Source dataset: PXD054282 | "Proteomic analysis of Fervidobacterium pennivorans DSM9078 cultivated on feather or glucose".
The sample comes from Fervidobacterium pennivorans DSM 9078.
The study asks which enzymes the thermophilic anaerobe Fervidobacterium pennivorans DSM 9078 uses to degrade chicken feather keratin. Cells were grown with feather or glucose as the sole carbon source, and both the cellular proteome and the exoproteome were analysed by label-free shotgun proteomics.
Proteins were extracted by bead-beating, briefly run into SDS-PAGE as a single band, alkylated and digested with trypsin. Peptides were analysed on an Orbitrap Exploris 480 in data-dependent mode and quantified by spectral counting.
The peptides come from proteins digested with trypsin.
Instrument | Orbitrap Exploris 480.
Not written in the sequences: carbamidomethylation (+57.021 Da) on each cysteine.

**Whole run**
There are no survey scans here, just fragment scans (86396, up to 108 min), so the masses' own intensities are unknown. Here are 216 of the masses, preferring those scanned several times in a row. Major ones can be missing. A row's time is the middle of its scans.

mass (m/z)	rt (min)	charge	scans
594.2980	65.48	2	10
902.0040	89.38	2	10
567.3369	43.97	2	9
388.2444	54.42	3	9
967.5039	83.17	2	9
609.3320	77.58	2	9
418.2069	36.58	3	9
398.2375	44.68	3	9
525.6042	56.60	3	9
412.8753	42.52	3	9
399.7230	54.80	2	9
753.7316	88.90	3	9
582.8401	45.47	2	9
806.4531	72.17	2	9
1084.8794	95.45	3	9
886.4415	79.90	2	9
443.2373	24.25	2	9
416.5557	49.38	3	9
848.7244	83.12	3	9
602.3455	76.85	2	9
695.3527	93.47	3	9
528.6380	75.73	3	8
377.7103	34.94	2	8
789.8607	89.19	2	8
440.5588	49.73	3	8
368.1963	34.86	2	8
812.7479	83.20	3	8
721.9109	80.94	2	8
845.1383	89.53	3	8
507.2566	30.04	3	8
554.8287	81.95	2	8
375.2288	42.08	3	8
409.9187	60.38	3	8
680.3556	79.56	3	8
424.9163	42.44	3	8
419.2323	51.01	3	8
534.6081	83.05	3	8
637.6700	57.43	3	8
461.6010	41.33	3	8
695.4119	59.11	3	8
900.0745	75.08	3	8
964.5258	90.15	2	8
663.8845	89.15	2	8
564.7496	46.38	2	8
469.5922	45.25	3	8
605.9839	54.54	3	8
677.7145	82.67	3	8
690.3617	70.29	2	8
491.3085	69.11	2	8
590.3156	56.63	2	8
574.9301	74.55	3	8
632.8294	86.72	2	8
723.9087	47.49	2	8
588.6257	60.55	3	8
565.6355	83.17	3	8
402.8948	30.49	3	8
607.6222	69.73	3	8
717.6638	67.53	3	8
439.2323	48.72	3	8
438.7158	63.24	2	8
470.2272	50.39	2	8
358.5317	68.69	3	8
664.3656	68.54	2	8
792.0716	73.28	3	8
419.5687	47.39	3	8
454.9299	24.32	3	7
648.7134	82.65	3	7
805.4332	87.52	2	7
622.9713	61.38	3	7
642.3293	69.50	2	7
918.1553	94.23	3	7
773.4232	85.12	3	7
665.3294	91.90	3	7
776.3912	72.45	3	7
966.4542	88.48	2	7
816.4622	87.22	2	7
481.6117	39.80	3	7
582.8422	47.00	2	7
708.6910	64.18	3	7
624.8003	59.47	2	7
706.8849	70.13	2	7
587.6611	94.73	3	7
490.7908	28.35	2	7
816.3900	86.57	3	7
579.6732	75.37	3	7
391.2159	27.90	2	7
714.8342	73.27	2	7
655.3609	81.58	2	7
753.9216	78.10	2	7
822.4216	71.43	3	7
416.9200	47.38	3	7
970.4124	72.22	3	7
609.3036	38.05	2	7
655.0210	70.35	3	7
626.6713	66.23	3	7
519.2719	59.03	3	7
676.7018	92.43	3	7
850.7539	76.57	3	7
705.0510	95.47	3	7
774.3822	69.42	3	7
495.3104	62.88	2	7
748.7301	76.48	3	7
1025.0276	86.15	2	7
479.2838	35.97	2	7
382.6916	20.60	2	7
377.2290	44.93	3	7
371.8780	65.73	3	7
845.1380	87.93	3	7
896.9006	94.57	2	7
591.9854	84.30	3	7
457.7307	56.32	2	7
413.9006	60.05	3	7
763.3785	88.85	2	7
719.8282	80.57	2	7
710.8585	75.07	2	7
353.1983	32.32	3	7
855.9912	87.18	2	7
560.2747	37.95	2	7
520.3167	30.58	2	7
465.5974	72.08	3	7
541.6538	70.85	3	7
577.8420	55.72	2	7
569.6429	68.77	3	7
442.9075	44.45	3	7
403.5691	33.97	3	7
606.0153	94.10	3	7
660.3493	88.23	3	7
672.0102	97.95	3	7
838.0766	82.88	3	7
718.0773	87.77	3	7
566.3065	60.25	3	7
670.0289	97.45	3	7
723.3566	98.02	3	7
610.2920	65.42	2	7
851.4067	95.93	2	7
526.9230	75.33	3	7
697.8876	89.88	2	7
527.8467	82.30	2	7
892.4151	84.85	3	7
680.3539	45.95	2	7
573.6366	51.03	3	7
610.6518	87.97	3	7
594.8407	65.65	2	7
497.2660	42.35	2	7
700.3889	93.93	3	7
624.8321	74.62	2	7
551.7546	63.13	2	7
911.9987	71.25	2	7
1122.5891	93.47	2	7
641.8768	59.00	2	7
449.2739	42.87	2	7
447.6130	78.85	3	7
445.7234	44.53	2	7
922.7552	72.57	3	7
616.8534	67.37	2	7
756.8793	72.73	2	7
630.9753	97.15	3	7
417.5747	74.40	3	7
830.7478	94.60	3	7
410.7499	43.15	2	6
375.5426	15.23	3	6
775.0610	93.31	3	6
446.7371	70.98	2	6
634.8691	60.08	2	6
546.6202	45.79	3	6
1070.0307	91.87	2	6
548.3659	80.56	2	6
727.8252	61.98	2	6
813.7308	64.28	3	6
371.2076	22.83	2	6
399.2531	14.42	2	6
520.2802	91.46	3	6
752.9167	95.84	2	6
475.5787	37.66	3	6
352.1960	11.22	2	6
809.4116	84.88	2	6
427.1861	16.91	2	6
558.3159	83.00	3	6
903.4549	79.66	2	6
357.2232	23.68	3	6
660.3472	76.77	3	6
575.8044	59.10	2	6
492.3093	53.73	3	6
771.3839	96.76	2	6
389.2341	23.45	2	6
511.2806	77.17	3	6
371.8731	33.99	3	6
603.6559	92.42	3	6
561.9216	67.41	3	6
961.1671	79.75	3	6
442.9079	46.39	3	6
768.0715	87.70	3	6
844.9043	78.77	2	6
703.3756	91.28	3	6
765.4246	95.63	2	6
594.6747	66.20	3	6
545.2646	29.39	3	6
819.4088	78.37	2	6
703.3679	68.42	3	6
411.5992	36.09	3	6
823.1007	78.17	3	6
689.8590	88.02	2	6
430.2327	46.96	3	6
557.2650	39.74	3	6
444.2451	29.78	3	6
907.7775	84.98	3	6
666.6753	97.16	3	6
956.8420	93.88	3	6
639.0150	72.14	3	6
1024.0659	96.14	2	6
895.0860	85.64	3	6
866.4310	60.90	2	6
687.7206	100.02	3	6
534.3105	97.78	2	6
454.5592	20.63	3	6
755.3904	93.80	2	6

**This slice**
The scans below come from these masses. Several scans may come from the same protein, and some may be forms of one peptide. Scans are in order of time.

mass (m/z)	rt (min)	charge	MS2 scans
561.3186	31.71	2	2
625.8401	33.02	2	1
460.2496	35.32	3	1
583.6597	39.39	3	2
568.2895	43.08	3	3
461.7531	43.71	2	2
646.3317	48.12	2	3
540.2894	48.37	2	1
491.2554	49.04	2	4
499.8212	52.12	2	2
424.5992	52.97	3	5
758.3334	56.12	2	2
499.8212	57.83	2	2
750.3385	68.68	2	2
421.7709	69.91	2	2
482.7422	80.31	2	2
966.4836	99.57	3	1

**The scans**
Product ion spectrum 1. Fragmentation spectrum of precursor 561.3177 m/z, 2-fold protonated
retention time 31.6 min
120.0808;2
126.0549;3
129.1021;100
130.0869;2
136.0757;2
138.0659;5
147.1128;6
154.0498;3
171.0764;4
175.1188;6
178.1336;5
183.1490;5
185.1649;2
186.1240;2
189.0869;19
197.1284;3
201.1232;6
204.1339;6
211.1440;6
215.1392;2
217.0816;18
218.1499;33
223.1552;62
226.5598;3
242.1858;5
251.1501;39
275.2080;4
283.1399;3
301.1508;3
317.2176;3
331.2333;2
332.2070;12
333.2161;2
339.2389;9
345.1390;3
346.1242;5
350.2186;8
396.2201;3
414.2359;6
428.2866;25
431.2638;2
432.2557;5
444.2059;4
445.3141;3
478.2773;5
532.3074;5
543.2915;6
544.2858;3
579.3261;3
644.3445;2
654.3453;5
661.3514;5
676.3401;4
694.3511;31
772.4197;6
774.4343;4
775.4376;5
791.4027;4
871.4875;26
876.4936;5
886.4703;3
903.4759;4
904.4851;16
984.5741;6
Likeliest peptide: HIVGATDPLKA [99%]
Source protein: Nucleoside diphosphate kinase (ndk, H9UCK0)
Fragment ions: 218.15: y2; 331.23: y3; 428.29: y4; 772.42: y8; 871.49: y9; 984.57: y10; 251.15: b2; 350.22: b3; 478.28: b5; 579.33: b6; 694.35: b7; 791.40: b8; 904.49: b9; 201.12: y2-NH3; 332.21: b3-H2O; 676.34: b7-H2O; 886.47: b9-H2O; 223.16: a2; 876.49: a9; 183.15: int. PL-CO; 189.09: int. TD-CO; 211.14: int. PL; 217.08: int. TD; 242.19: int. LK; 339.24: int. PLK; 345.14: int. GATD

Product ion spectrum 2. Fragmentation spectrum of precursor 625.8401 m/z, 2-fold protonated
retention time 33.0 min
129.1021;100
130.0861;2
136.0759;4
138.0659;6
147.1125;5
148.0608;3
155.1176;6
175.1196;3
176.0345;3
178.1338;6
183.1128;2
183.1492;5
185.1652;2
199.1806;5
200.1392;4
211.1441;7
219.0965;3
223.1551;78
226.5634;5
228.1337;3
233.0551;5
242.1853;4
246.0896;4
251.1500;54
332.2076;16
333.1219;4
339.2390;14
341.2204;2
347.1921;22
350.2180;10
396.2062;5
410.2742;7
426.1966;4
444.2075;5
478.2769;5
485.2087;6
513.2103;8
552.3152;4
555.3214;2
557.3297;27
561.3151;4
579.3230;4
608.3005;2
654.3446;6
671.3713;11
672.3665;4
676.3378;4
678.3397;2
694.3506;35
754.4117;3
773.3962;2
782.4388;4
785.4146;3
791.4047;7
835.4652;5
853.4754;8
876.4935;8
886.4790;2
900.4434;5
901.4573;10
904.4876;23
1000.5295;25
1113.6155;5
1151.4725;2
Against scan 1, the neutral mass is about 129.04 Da heavier. The peaks in common include that scan's b2, b3, b5, b6, b7, b8 and b9. Moved by the same mass: scan 1's y2 to 347.19 (y3 here), y4 to 557.33 (y5 here), y8 to 901.46 (y9 here), y9 to 1000.53 (y10 here), y10 to 1113.62 (y11 here).
Likeliest peptide: HIVGATDPLKAE [99%]
Source protein: Nucleoside diphosphate kinase (ndk, H9UCK0)
Fragment ions: 148.06: y1; 219.10: y2; 347.19: y3; 557.33: y5; 773.40: y7; 901.46: y9; 1000.53: y10; 1113.62: y11; 251.15: b2; 350.22: b3; 478.28: b5; 579.32: b6; 694.35: b7; 791.40: b8; 396.21: b8^2; 904.49: b9; 552.32: b11^2; 654.34: y6-H2O; 332.21: b3-H2O; 561.32: b6-H2O; 676.34: b7-H2O; 886.48: b9-H2O; 223.16: a2; 876.49: a9; 183.15: int. PL-CO; 200.14: int. KA; 211.14: int. PL; 228.13: int. VGA; 242.19: int. LK; 339.24: int. PLK; 341.22: int. IVGA; 410.27: int. PLKA

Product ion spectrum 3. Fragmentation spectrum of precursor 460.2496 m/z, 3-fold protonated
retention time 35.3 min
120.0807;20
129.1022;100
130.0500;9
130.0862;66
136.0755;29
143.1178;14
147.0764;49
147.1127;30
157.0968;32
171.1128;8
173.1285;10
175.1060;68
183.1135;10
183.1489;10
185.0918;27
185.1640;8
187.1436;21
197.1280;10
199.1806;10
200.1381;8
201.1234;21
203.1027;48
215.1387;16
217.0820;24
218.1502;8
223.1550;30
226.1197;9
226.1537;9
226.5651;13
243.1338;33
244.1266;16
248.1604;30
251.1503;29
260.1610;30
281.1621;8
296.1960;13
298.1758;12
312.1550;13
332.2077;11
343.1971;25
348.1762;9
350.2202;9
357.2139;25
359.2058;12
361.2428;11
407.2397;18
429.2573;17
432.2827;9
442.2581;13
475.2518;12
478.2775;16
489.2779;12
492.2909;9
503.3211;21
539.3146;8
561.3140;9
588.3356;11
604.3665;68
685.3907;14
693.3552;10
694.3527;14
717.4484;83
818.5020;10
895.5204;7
Compared with scan 2, the neutral mass is about 128.06 Da heavier. Shared peaks include that scan's b2, b3, b5 and b7. Shifted by that mass: scan 2's y3 to 475.25 (y5 here), y5 to 685.39 (y7 here).
Likeliest peptide: HIVGATDPLKAEAG [99%]
Source protein: Nucleoside diphosphate kinase (ndk, H9UCK0)
Fragment ions: 147.08: y2; 475.25: y5; 588.34: y6; 685.39: y7; 343.20: y7^2; 251.15: b2; 350.22: b3; 407.24: b4; 478.28: b5; 694.35: b7; 332.21: b3-H2O; 561.31: b6-H2O; 281.16: b6-H2O^2; 223.16: a2

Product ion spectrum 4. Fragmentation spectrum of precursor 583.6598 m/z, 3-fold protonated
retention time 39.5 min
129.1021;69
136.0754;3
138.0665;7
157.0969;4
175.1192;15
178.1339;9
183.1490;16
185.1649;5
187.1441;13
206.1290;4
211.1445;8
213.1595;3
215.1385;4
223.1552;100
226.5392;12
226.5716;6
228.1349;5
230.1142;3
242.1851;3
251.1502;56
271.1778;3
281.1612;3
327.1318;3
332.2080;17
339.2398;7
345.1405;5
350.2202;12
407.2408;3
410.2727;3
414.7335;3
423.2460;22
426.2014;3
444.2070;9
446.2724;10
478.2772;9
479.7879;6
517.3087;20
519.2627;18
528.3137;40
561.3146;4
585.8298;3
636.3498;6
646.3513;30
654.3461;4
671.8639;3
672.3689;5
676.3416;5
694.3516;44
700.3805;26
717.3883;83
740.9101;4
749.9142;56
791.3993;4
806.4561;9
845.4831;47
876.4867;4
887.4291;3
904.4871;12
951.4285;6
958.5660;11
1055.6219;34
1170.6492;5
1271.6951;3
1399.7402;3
Against scan 3, the neutral mass is about 370.23 Da heavier. Shared peaks include scan 3's b2, b3, b4, b5 and b7. Shifted by that mass, divided by the ion's charge: that scan's y2 to 517.31 (y5 here), y5 to 845.48 (y8 here), y6 to 958.57 (y9 here), y7 to 1055.62 (y10 here), y7^2 to 528.31 (y10^2 here).
Likeliest peptide: HIVGATDPLKAEAGTIR [99%]
Source protein: Nucleoside diphosphate kinase (ndk, H9UCK0)
Fragment ions: 175.12: y1; 446.27: y4; 517.31: y5; 646.35: y6; 717.39: y7; 845.48: y8; 423.25: y8^2; 958.57: y9; 479.79: y9^2; 1055.62: y10; 528.31: y10^2; 1170.65: y11; 585.83: y11^2; 1271.70: y12; 636.35: y12^2; 671.86: y13^2; 700.38: y14^2; 749.91: y15^2; 806.46: y16^2; 251.15: b2; 350.22: b3; 407.24: b4; 478.28: b5; 694.35: b7; 791.40: b8; 904.49: b9; 271.18: y2-NH3; 414.73: y8-NH3^2; 740.91: y15-H2O^2; 332.21: b3-H2O; 561.31: b6-H2O; 281.16: b6-H2O^2; 676.34: b7-H2O; 223.16: a2; 129.10: int. VG-CO; 157.10: int. VG; 183.15: int. PL-CO; 185.16: int. IV-CO; 187.14: int. TI-CO; 211.14: int. PL; 213.16: int. IV; 215.14: int. TI; 228.13: int. VGA; 230.11: int. GAT; 242.19: int. LK; 339.24: int. PLK; 345.14: int. GATD; 410.27: int. PLKA; 672.37: y13^2 isotope

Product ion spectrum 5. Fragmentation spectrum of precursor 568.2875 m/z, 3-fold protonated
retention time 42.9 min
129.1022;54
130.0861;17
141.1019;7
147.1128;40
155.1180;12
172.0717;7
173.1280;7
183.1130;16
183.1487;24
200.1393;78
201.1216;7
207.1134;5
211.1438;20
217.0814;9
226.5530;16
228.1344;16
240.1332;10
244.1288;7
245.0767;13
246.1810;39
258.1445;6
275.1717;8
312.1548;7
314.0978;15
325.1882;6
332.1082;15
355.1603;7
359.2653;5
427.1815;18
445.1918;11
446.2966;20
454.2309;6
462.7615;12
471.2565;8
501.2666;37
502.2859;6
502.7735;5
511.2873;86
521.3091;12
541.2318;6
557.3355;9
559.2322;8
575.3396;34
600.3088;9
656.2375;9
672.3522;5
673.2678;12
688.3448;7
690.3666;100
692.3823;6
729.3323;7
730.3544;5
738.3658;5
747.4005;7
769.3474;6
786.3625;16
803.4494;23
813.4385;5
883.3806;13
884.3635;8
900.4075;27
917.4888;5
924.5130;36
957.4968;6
Likeliest peptide: NIKDEEGNIDESIVK [99%]
Source protein: Serine hydroxymethyltransferase (glyA, H9UAC1)
Fragment ions: 147.11: y1; 246.18: y2; 359.27: y3; 446.30: y4; 575.34: y5; 690.37: y6; 803.45: y7; 917.49: y8; 738.37: y13^2; 228.13: b2; 471.26: b4; 786.36: b7; 900.41: b8; 129.10: y1-H2O; 130.09: y1-NH3; 672.35: y6-H2O; 957.50: y9-NH3; 454.23: b4-NH3; 883.38: b8-NH3; 200.14: a2; 172.07: int. GN; 173.13: int. SI-CO; 183.11: int. SI-H2O; 201.12: int. SI; 217.08: int. ES; 244.13: int. KD; 245.08: int. DE; 314.10: int. DES-H2O; 332.11: int. DES; 445.19: int. IDES

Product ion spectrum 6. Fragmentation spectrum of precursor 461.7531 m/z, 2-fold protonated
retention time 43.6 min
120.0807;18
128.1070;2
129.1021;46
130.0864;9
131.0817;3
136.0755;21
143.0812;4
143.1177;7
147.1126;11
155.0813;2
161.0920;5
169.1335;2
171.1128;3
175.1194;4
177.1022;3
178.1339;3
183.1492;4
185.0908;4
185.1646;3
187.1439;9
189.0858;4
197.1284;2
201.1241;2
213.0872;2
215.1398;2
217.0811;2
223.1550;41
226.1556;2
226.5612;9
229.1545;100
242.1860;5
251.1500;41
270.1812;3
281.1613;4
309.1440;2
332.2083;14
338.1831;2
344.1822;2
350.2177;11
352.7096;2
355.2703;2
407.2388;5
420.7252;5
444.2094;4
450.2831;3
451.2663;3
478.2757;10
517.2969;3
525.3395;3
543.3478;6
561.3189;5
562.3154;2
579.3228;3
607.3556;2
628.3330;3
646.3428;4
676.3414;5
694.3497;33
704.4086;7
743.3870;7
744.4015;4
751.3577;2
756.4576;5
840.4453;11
Relative to scan 1, the neutral mass is about 199.13 Da lighter. Shared peaks include scan 1's b2, b3, b5, b6 and b7. Shifted by that mass: scan 1's y4 to 229.15 (y2 here).
Likeliest peptide: HIVGATDPL [99%]
Source protein: Nucleoside diphosphate kinase (ndk, H9UCK0)
Fragment ions: 229.15: y2; 344.18: y3; 251.15: b2; 350.22: b3; 407.24: b4; 478.28: b5; 579.32: b6; 694.35: b7; 332.21: b3-H2O; 281.16: b6-H2O^2; 676.34: b7-H2O; 223.16: a2; 450.28: a5; 185.09: int. DP-CO; 189.09: int. TD-CO; 213.09: int. DP; 217.08: int. TD; 270.18: int. IVG

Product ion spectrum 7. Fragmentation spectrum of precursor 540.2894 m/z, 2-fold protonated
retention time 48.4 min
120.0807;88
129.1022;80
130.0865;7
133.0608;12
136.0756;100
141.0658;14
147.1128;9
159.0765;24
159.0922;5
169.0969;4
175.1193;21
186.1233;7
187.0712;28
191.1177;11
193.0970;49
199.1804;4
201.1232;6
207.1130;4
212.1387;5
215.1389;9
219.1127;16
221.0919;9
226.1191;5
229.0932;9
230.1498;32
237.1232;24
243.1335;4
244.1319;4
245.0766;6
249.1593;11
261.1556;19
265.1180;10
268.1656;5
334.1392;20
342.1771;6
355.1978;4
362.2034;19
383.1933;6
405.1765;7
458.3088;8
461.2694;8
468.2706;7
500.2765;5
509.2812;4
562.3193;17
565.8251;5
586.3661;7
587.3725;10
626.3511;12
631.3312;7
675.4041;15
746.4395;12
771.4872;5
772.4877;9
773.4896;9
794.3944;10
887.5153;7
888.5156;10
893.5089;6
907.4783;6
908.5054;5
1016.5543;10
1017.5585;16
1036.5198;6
Likeliest peptide: GEFALTVTKN [99%]
Source protein: Nucleoside diphosphate kinase (ndk, H9UCK0)
Fragment ions: 133.06: y1; 261.16: y2; 362.20: y3; 461.27: y4; 562.32: y5; 675.40: y6; 746.44: y7; 893.51: y8; 187.07: b2; 334.14: b3; 405.18: b4; 244.13: y2-NH3; 159.08: a2; 120.08: Imm-F

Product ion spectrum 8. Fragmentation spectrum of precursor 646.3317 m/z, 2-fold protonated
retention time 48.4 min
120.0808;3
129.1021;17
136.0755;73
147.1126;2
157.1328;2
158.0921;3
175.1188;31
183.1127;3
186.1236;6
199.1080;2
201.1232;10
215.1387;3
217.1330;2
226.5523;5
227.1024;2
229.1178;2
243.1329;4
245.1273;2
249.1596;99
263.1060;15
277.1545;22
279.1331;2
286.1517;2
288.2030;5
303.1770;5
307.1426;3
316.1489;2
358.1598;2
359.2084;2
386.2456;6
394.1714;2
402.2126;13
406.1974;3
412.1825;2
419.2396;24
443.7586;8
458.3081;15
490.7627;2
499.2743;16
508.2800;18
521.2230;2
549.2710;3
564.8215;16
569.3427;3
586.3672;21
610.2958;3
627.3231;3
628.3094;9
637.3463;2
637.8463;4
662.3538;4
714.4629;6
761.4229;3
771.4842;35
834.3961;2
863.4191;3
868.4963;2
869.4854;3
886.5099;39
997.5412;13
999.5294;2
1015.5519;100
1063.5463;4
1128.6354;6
Likeliest peptide: EVSSQVIELCK [90%]
Source protein: Serine hydroxymethyltransferase (glyA, H9UAC1)
Fragment ions: 147.11: y1; 307.14: y2; 549.27: y4; 662.35: y5; 761.42: y6; 1063.55: y9; 229.12: b2; 316.15: b3; 129.10: y1-H2O; 201.12: a2

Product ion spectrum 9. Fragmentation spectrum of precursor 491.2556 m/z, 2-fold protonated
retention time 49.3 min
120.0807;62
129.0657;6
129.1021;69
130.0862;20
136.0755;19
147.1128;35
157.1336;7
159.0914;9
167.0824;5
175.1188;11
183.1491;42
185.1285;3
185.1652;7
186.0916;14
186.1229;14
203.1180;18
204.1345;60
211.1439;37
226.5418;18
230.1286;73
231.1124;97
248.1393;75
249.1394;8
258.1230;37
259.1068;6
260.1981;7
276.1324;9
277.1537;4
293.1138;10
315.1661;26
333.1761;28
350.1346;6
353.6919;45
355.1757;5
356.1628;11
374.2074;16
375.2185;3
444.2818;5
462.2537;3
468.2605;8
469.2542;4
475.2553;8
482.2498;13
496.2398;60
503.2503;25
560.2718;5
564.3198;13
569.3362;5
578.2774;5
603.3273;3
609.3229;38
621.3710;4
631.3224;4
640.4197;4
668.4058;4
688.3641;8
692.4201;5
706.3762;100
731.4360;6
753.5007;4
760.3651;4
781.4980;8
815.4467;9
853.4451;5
Likeliest peptide: QFPLYEGK [99%]
Source protein: Serine hydroxymethyltransferase (glyA, H9UAC1)
Fragment ions: 147.11: y1; 204.13: y2; 333.18: y3; 496.24: y4; 609.32: y5; 706.38: y6; 353.69: y6^2; 853.45: y7; 276.13: b2; 129.10: y1-H2O; 130.09: y1-NH3; 186.12: y2-H2O; 315.17: y3-H2O; 688.36: y6-H2O; 258.12: b2-H2O; 259.11: b2-NH3; 355.18: b3-H2O; 356.16: b3-NH3; 468.26: b4-H2O; 631.32: b5-H2O; 760.37: b6-H2O; 248.14: a2; 482.25: prec-H2O^2; 183.15: int. PL-CO; 211.14: int. PL; 277.15: int. LY; 293.11: int. YE; 350.13: int. YEG; 374.21: int. PLY; 503.25: int. PLYE; 560.27: int. PLYEG; 120.08: Imm-F; 136.08: Imm-Y

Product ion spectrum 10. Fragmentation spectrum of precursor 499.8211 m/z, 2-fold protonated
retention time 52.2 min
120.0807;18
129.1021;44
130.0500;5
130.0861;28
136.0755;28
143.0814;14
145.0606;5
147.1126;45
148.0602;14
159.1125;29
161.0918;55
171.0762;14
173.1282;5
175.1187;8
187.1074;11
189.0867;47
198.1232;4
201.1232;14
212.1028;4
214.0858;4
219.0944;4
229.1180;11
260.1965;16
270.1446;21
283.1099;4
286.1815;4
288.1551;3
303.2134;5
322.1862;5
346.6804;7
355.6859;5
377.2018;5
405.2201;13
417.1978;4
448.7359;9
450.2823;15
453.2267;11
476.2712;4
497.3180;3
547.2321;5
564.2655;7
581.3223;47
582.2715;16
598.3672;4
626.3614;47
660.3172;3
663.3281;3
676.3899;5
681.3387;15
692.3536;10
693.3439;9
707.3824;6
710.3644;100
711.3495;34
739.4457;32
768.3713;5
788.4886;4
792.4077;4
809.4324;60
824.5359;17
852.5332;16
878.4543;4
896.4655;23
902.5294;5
Likeliest peptide: RGLIGEILK [95%]
Source protein: Nucleoside diphosphate kinase (ndk, H9UCK0)
Fragment ions: 147.11: y1; 260.20: y2; 497.32: b5; 626.36: b6; 739.45: b7; 852.53: b8; 129.10: y1-H2O; 130.09: y1-NH3; 598.37: a6; 824.54: a8
Likely interfering peptide: SKESDIYSIVTEK (3+, m/z 500.26): 377.20: y3; 476.27: y4; 547.23: b5; 660.32: b6; 676.39: y6

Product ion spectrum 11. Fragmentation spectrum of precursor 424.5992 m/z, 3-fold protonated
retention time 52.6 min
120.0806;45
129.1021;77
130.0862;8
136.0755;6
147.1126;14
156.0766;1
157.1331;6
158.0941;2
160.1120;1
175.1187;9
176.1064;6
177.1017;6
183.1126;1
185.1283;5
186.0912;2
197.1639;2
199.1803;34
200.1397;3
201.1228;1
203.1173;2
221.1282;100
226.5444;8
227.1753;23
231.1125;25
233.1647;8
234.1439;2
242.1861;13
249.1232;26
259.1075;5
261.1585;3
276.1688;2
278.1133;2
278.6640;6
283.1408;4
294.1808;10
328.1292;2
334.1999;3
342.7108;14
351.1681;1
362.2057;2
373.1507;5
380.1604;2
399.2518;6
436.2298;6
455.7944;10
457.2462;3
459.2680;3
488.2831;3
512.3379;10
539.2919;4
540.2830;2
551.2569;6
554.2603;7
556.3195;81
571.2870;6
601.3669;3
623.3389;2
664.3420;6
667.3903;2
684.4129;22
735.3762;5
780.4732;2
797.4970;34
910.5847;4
Likeliest peptide: TFIILKPNAVR [99%]
Source protein: Nucleoside diphosphate kinase (ndk, H9UCK0)
Fragment ions: 175.12: y1; 459.27: y4; 556.32: y5; 278.66: y5^2; 684.41: y6; 342.71: y6^2; 797.50: y7; 399.25: y7^2; 910.58: y8; 455.79: y8^2; 512.34: y9^2; 249.12: b2; 362.21: b3; 158.09: y1-NH3; 539.29: y5-NH3; 667.39: y6-NH3; 334.20: y6-NH3^2; 780.47: y7-NH3; 231.11: b2-H2O; 221.13: a2; 199.18: int. II-CO; 227.18: int. II; 233.16: int. FI-CO; 242.19: int. LK; 261.16: int. FI; 283.14: int. PNA; 120.08: Imm-F

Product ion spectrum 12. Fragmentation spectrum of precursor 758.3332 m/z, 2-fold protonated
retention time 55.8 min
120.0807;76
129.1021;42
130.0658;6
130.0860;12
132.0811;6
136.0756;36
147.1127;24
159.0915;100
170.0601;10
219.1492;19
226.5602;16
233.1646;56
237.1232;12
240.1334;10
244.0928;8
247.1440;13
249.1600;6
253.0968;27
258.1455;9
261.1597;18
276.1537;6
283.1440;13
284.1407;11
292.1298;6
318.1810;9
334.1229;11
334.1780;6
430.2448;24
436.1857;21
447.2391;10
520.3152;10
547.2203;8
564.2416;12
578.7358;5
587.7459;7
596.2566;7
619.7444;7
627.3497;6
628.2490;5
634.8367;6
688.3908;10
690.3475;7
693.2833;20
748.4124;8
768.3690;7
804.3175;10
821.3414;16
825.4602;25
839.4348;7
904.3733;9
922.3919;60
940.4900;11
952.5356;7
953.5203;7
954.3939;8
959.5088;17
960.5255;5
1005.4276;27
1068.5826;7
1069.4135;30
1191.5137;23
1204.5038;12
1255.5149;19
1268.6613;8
Likeliest peptide: FLWM[+15.9949]TQEQCEK [99%]
Source protein: Nucleoside diphosphate kinase (ndk, H9UCK0)
Fragment ions: 147.11: y1; 276.15: y2; 436.19: y3; 564.24: y4; 693.28: y5; 821.34: y6; 922.39: y7; 1069.41: y8; 1255.51: y9; 628.25: y9^2; 261.16: b2; 447.24: b3; 129.10: y1-H2O; 130.09: y1-NH3; 258.15: y2-H2O; 547.22: y4-NH3; 804.32: y6-NH3; 904.37: y7-H2O; 1005.43: y8-CH4SO; 1191.51: y9-CH4SO; 596.26: y9-CH4SO^2; 619.74: y9-NH3^2; 233.16: a2; 334.12: int. WM[+15.9949]; 120.08: Imm-F; 159.09: Imm-W

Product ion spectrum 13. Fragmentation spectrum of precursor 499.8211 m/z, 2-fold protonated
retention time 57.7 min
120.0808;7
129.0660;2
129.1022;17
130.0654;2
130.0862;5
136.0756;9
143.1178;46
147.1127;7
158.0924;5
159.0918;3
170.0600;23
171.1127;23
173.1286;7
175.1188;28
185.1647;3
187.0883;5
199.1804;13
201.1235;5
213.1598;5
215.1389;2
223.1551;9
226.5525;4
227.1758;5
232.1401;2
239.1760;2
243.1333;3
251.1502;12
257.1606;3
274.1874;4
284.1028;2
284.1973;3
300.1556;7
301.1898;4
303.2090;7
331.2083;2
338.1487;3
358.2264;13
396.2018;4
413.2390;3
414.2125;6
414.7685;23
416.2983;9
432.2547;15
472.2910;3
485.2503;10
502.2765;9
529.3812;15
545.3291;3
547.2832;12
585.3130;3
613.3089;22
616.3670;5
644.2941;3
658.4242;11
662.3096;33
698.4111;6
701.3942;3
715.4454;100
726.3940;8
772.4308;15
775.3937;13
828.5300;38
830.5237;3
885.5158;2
Likeliest peptide: GLIGEILKR [99%]
Source protein: Nucleoside diphosphate kinase (ndk, H9UCK0)
Fragment ions: 175.12: y1; 416.30: y3; 529.38: y4; 658.42: y5; 715.45: y6; 358.23: y6^2; 828.53: y7; 414.77: y7^2; 171.11: b2; 284.20: b3; 158.09: y1-NH3; 143.12: a2; 199.18: int. LI-CO; 215.14: int. EI-CO; 227.18: int. LI; 243.13: int. EI; 300.16: int. IGE; 413.24: int. LIGE

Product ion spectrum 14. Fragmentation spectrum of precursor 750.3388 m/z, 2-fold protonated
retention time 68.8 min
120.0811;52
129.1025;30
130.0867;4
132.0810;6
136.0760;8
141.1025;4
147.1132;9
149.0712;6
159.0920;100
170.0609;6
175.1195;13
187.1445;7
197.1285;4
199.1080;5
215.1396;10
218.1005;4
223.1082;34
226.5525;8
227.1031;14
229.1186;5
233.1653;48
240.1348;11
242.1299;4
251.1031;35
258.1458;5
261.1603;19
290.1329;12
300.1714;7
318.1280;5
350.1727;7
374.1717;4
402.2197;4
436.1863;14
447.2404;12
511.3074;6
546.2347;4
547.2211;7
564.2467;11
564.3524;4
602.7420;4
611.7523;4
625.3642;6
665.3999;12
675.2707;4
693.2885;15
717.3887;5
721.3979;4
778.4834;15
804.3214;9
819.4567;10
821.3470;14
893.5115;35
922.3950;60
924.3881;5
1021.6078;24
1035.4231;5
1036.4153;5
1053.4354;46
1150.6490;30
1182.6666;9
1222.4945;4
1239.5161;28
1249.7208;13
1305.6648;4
Against scan 12, the neutral mass is about 15.99 Da lighter. Shared peaks include scan 12's b2, b3, y1, y3, y4, y5, y6 and y7. Shifted by that mass: scan 12's y8 to 1053.44, y9 to 1239.52.
Likeliest peptide: FLWMTQEQCEK [99%]
Source protein: Nucleoside diphosphate kinase (ndk, H9UCK0)
Fragment ions: 147.11: y1; 436.19: y3; 564.25: y4; 693.29: y5; 821.35: y6; 922.40: y7; 1053.44: y8; 1239.52: y9; 261.16: b2; 447.24: b3; 129.10: y1-H2O; 130.09: y1-NH3; 258.15: y2-H2O; 546.23: y4-H2O; 547.22: y4-NH3; 804.32: y6-NH3; 1035.42: y8-H2O; 1036.42: y8-NH3; 1222.49: y9-NH3; 611.75: y9-NH3^2; 233.17: a2; 290.13: int. WM-CO; 300.17: int. LW; 318.13: int. WM; 120.08: Imm-F; 159.09: Imm-W
Likely interfering peptide: SYVEKDITYLLR (2+, m/z 750.41): 175.12: y1; 251.10: b2; 350.17: b3; 564.35: y4; 665.40: y5; 778.48: y6; 893.51: y7; 1021.61: y8; 1150.65: y9; 1249.72: y10

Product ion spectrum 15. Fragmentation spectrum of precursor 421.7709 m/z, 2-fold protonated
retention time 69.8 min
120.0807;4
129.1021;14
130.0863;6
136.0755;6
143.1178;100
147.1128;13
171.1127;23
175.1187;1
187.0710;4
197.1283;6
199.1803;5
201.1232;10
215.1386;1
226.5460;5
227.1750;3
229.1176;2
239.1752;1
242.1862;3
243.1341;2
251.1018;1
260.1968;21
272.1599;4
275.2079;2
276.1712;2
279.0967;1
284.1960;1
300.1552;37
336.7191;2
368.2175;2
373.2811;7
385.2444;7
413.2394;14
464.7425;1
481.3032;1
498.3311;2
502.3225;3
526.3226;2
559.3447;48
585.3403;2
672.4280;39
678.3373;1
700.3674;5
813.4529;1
Compared with scan 13, the neutral mass is about 156.10 Da lighter. Recurring here: that scan's b2 and b3. Shifted by that mass: scan 13's y3 to 260.20 (y2 here), y4 to 373.28 (y3 here), y5 to 502.32 (y4 here), y6 to 559.34 (y5 here), y7 to 672.43 (y6 here).
Likeliest peptide: GLIGEILK [99%]
Source protein: Nucleoside diphosphate kinase (ndk, H9UCK0)
Fragment ions: 147.11: y1; 260.20: y2; 373.28: y3; 502.32: y4; 559.34: y5; 672.43: y6; 336.72: y6^2; 171.11: b2; 284.20: b3; 129.10: y1-H2O; 130.09: y1-NH3; 242.19: y2-H2O; 143.12: a2; 187.07: int. GE; 199.18: int. LI-CO; 215.14: int. EI-CO; 227.18: int. LI; 243.13: int. EI; 300.16: int. IGE; 413.24: int. LIGE

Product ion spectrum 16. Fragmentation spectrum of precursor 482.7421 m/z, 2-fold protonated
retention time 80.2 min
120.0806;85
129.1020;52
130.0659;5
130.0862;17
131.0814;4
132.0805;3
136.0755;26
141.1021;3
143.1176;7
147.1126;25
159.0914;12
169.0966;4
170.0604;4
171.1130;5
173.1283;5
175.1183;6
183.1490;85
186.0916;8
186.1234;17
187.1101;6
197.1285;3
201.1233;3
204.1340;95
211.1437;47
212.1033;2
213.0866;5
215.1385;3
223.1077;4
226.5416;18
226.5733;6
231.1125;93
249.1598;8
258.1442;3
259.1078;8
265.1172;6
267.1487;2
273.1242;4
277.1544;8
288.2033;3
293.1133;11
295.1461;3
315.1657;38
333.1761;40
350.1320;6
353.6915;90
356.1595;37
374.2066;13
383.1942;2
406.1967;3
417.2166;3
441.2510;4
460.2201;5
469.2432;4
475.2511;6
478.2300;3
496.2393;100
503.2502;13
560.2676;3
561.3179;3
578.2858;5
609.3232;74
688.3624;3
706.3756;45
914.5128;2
Against scan 9, the neutral mass is about 17.03 Da lighter. The peaks in common include that scan's y1, y2, y3, y4, y5, y6 and y6^2. Shifted by that mass: scan 9's b2 to 259.11.
Likeliest peptide: [-17.0265]-QFPLYEGK [99%]
Source protein: Serine hydroxymethyltransferase (glyA, H9UAC1)
Fragment ions: 147.11: y1; 204.13: y2; 333.18: y3; 496.24: y4; 609.32: y5; 706.38: y6; 353.69: y6^2; 259.11: b2; 356.16: b3; 469.24: b4; 129.10: y1-H2O; 130.09: y1-NH3; 186.12: y2-H2O; 187.11: y2-NH3; 315.17: y3-H2O; 478.23: y4-H2O; 688.36: y6-H2O; 231.11: a2; 441.25: a4; 183.15: int. PL-CO; 211.14: int. PL; 249.16: int. LY-CO; 265.12: int. YE-CO; 277.15: int. LY; 293.11: int. YE; 350.13: int. YEG; 374.21: int. PLY; 406.20: int. LYE; 503.25: int. PLYE; 560.27: int. PLYEG; 120.08: Imm-F; 136.08: Imm-Y

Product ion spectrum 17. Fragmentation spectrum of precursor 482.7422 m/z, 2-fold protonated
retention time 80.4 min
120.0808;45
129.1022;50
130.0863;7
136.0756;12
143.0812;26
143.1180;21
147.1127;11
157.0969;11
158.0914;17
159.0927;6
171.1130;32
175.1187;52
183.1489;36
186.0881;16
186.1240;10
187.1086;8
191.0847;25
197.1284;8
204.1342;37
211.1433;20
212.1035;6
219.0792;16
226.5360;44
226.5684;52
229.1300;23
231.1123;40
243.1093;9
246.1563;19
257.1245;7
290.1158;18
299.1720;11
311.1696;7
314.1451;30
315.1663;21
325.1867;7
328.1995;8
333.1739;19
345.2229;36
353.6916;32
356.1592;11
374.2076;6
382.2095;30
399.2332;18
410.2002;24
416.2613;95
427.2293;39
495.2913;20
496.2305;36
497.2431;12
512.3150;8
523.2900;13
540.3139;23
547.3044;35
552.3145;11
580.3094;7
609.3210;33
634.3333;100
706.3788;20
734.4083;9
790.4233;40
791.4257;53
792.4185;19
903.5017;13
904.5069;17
The same precursor as scan 16 and at about the same time. Recurring here: that scan's b3, y1, y2, y3, y4, y5, y6 and y6^2.
Likeliest peptide: [-17.0265]-QFPLYEGK [99%]
Source protein: Serine hydroxymethyltransferase (glyA, H9UAC1)
Fragment ions: 147.11: y1; 204.13: y2; 333.17: y3; 496.23: y4; 609.32: y5; 706.38: y6; 353.69: y6^2; 427.23: y7^2; 356.16: b3; 129.10: y1-H2O; 130.09: y1-NH3; 186.12: y2-H2O; 187.11: y2-NH3; 315.17: y3-H2O; 231.11: a2; 374.21: int. PLY; 120.08: Imm-F; 136.08: Imm-Y

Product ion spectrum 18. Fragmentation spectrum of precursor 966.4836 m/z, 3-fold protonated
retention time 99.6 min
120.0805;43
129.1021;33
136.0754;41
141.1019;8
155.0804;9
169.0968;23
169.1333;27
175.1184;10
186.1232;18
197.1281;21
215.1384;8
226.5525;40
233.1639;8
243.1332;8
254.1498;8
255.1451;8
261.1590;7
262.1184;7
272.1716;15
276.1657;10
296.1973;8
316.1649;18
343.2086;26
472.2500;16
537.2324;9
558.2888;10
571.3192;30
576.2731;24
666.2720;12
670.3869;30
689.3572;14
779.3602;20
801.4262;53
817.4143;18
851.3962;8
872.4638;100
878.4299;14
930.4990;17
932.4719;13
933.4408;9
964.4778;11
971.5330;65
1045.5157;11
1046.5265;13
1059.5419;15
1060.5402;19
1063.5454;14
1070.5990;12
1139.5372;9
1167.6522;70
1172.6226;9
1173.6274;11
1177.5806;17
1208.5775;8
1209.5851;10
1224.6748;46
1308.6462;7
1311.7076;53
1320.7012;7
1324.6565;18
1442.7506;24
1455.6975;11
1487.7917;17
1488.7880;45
Likeliest peptide: GKPFYEELVNFMMSGPVVAMVVEAPR [99%]
Source protein: Nucleoside diphosphate kinase (ndk, H9UCK0)
Fragment ions: 175.12: y1; 272.17: y2; 343.21: y3; 472.25: y4; 571.32: y5; 670.39: y6; 801.43: y7; 872.46: y8; 971.53: y9; 1070.60: y10; 1167.65: y11; 1224.67: y12; 1311.71: y13; 1442.75: y14; 186.12: b2; 851.40: b7; 964.48: b8; 1063.55: b9; 1177.58: b10; 1324.66: b11; 1455.70: b12; 255.15: y2-NH3; 169.10: b2-NH3; 1046.53: b9-NH3; 155.08: int. GP; 169.13: int. PV-CO; 197.13: int. PV; 215.14: int. EL-CO; 243.13: int. EL; 254.15: int. GPV; 262.12: int. NF; 296.20: int. PVV; 537.23: int. PFYE; 666.27: int. PFYEE; 779.36: int. PFYEEL; 120.08: Imm-F; 136.08: Imm-Y
Likely interfering peptide: FLEQEGLDLYVVPAFIEIQIGNETR (3+, m/z 965.17): 261.16: b2; 276.17: y2; 576.27: y5; 689.36: y6; 817.41: y7; 930.50: y8; 1045.52: b9; 1059.54: y9; 1172.62: y10; 1208.58: b10; 1487.79: y13

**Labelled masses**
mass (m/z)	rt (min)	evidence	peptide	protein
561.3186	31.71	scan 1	HIVGATDPLKA	ndk
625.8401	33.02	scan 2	HIVGATDPLKAE	ndk
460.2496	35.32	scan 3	HIVGATDPLKAEAG	ndk
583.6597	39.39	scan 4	HIVGATDPLKAEAGTIR	ndk
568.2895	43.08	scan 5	NIKDEEGNIDESIVK	glyA
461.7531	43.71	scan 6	HIVGATDPL	ndk
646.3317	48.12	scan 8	EVSSQVIELCK	glyA
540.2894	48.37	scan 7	GEFALTVTKN	ndk
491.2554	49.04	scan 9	QFPLYEGK	glyA
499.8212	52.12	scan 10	RGLIGEILK	ndk
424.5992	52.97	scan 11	TFIILKPNAVR	ndk
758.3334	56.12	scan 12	FLWM[+15.9949]TQEQCEK	ndk
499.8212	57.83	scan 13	GLIGEILKR	ndk
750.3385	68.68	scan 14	FLWMTQEQCEK	ndk
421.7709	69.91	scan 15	GLIGEILK	ndk
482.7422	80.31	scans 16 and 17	[-17.0265]-QFPLYEGK	glyA
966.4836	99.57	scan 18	GKPFYEELVNFMMSGPVVAMVVEAPR	ndk

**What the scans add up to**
- Scans 1, 2, 3, 4, 6, 7, 10, 11, 12, 13, 14, 15 and 18: 12 peptides of Nucleoside diphosphate kinase (ndk, H9UCK0). These scans cover residues 4-24, 37-47, 54-79 and 86-112 of its 147 residues.
- Scans 5, 8, 9, 16 and 17: 3 peptides of Serine hydroxymethyltransferase (glyA, H9UAC1). These scans cover residues 388-421 of its 425 residues.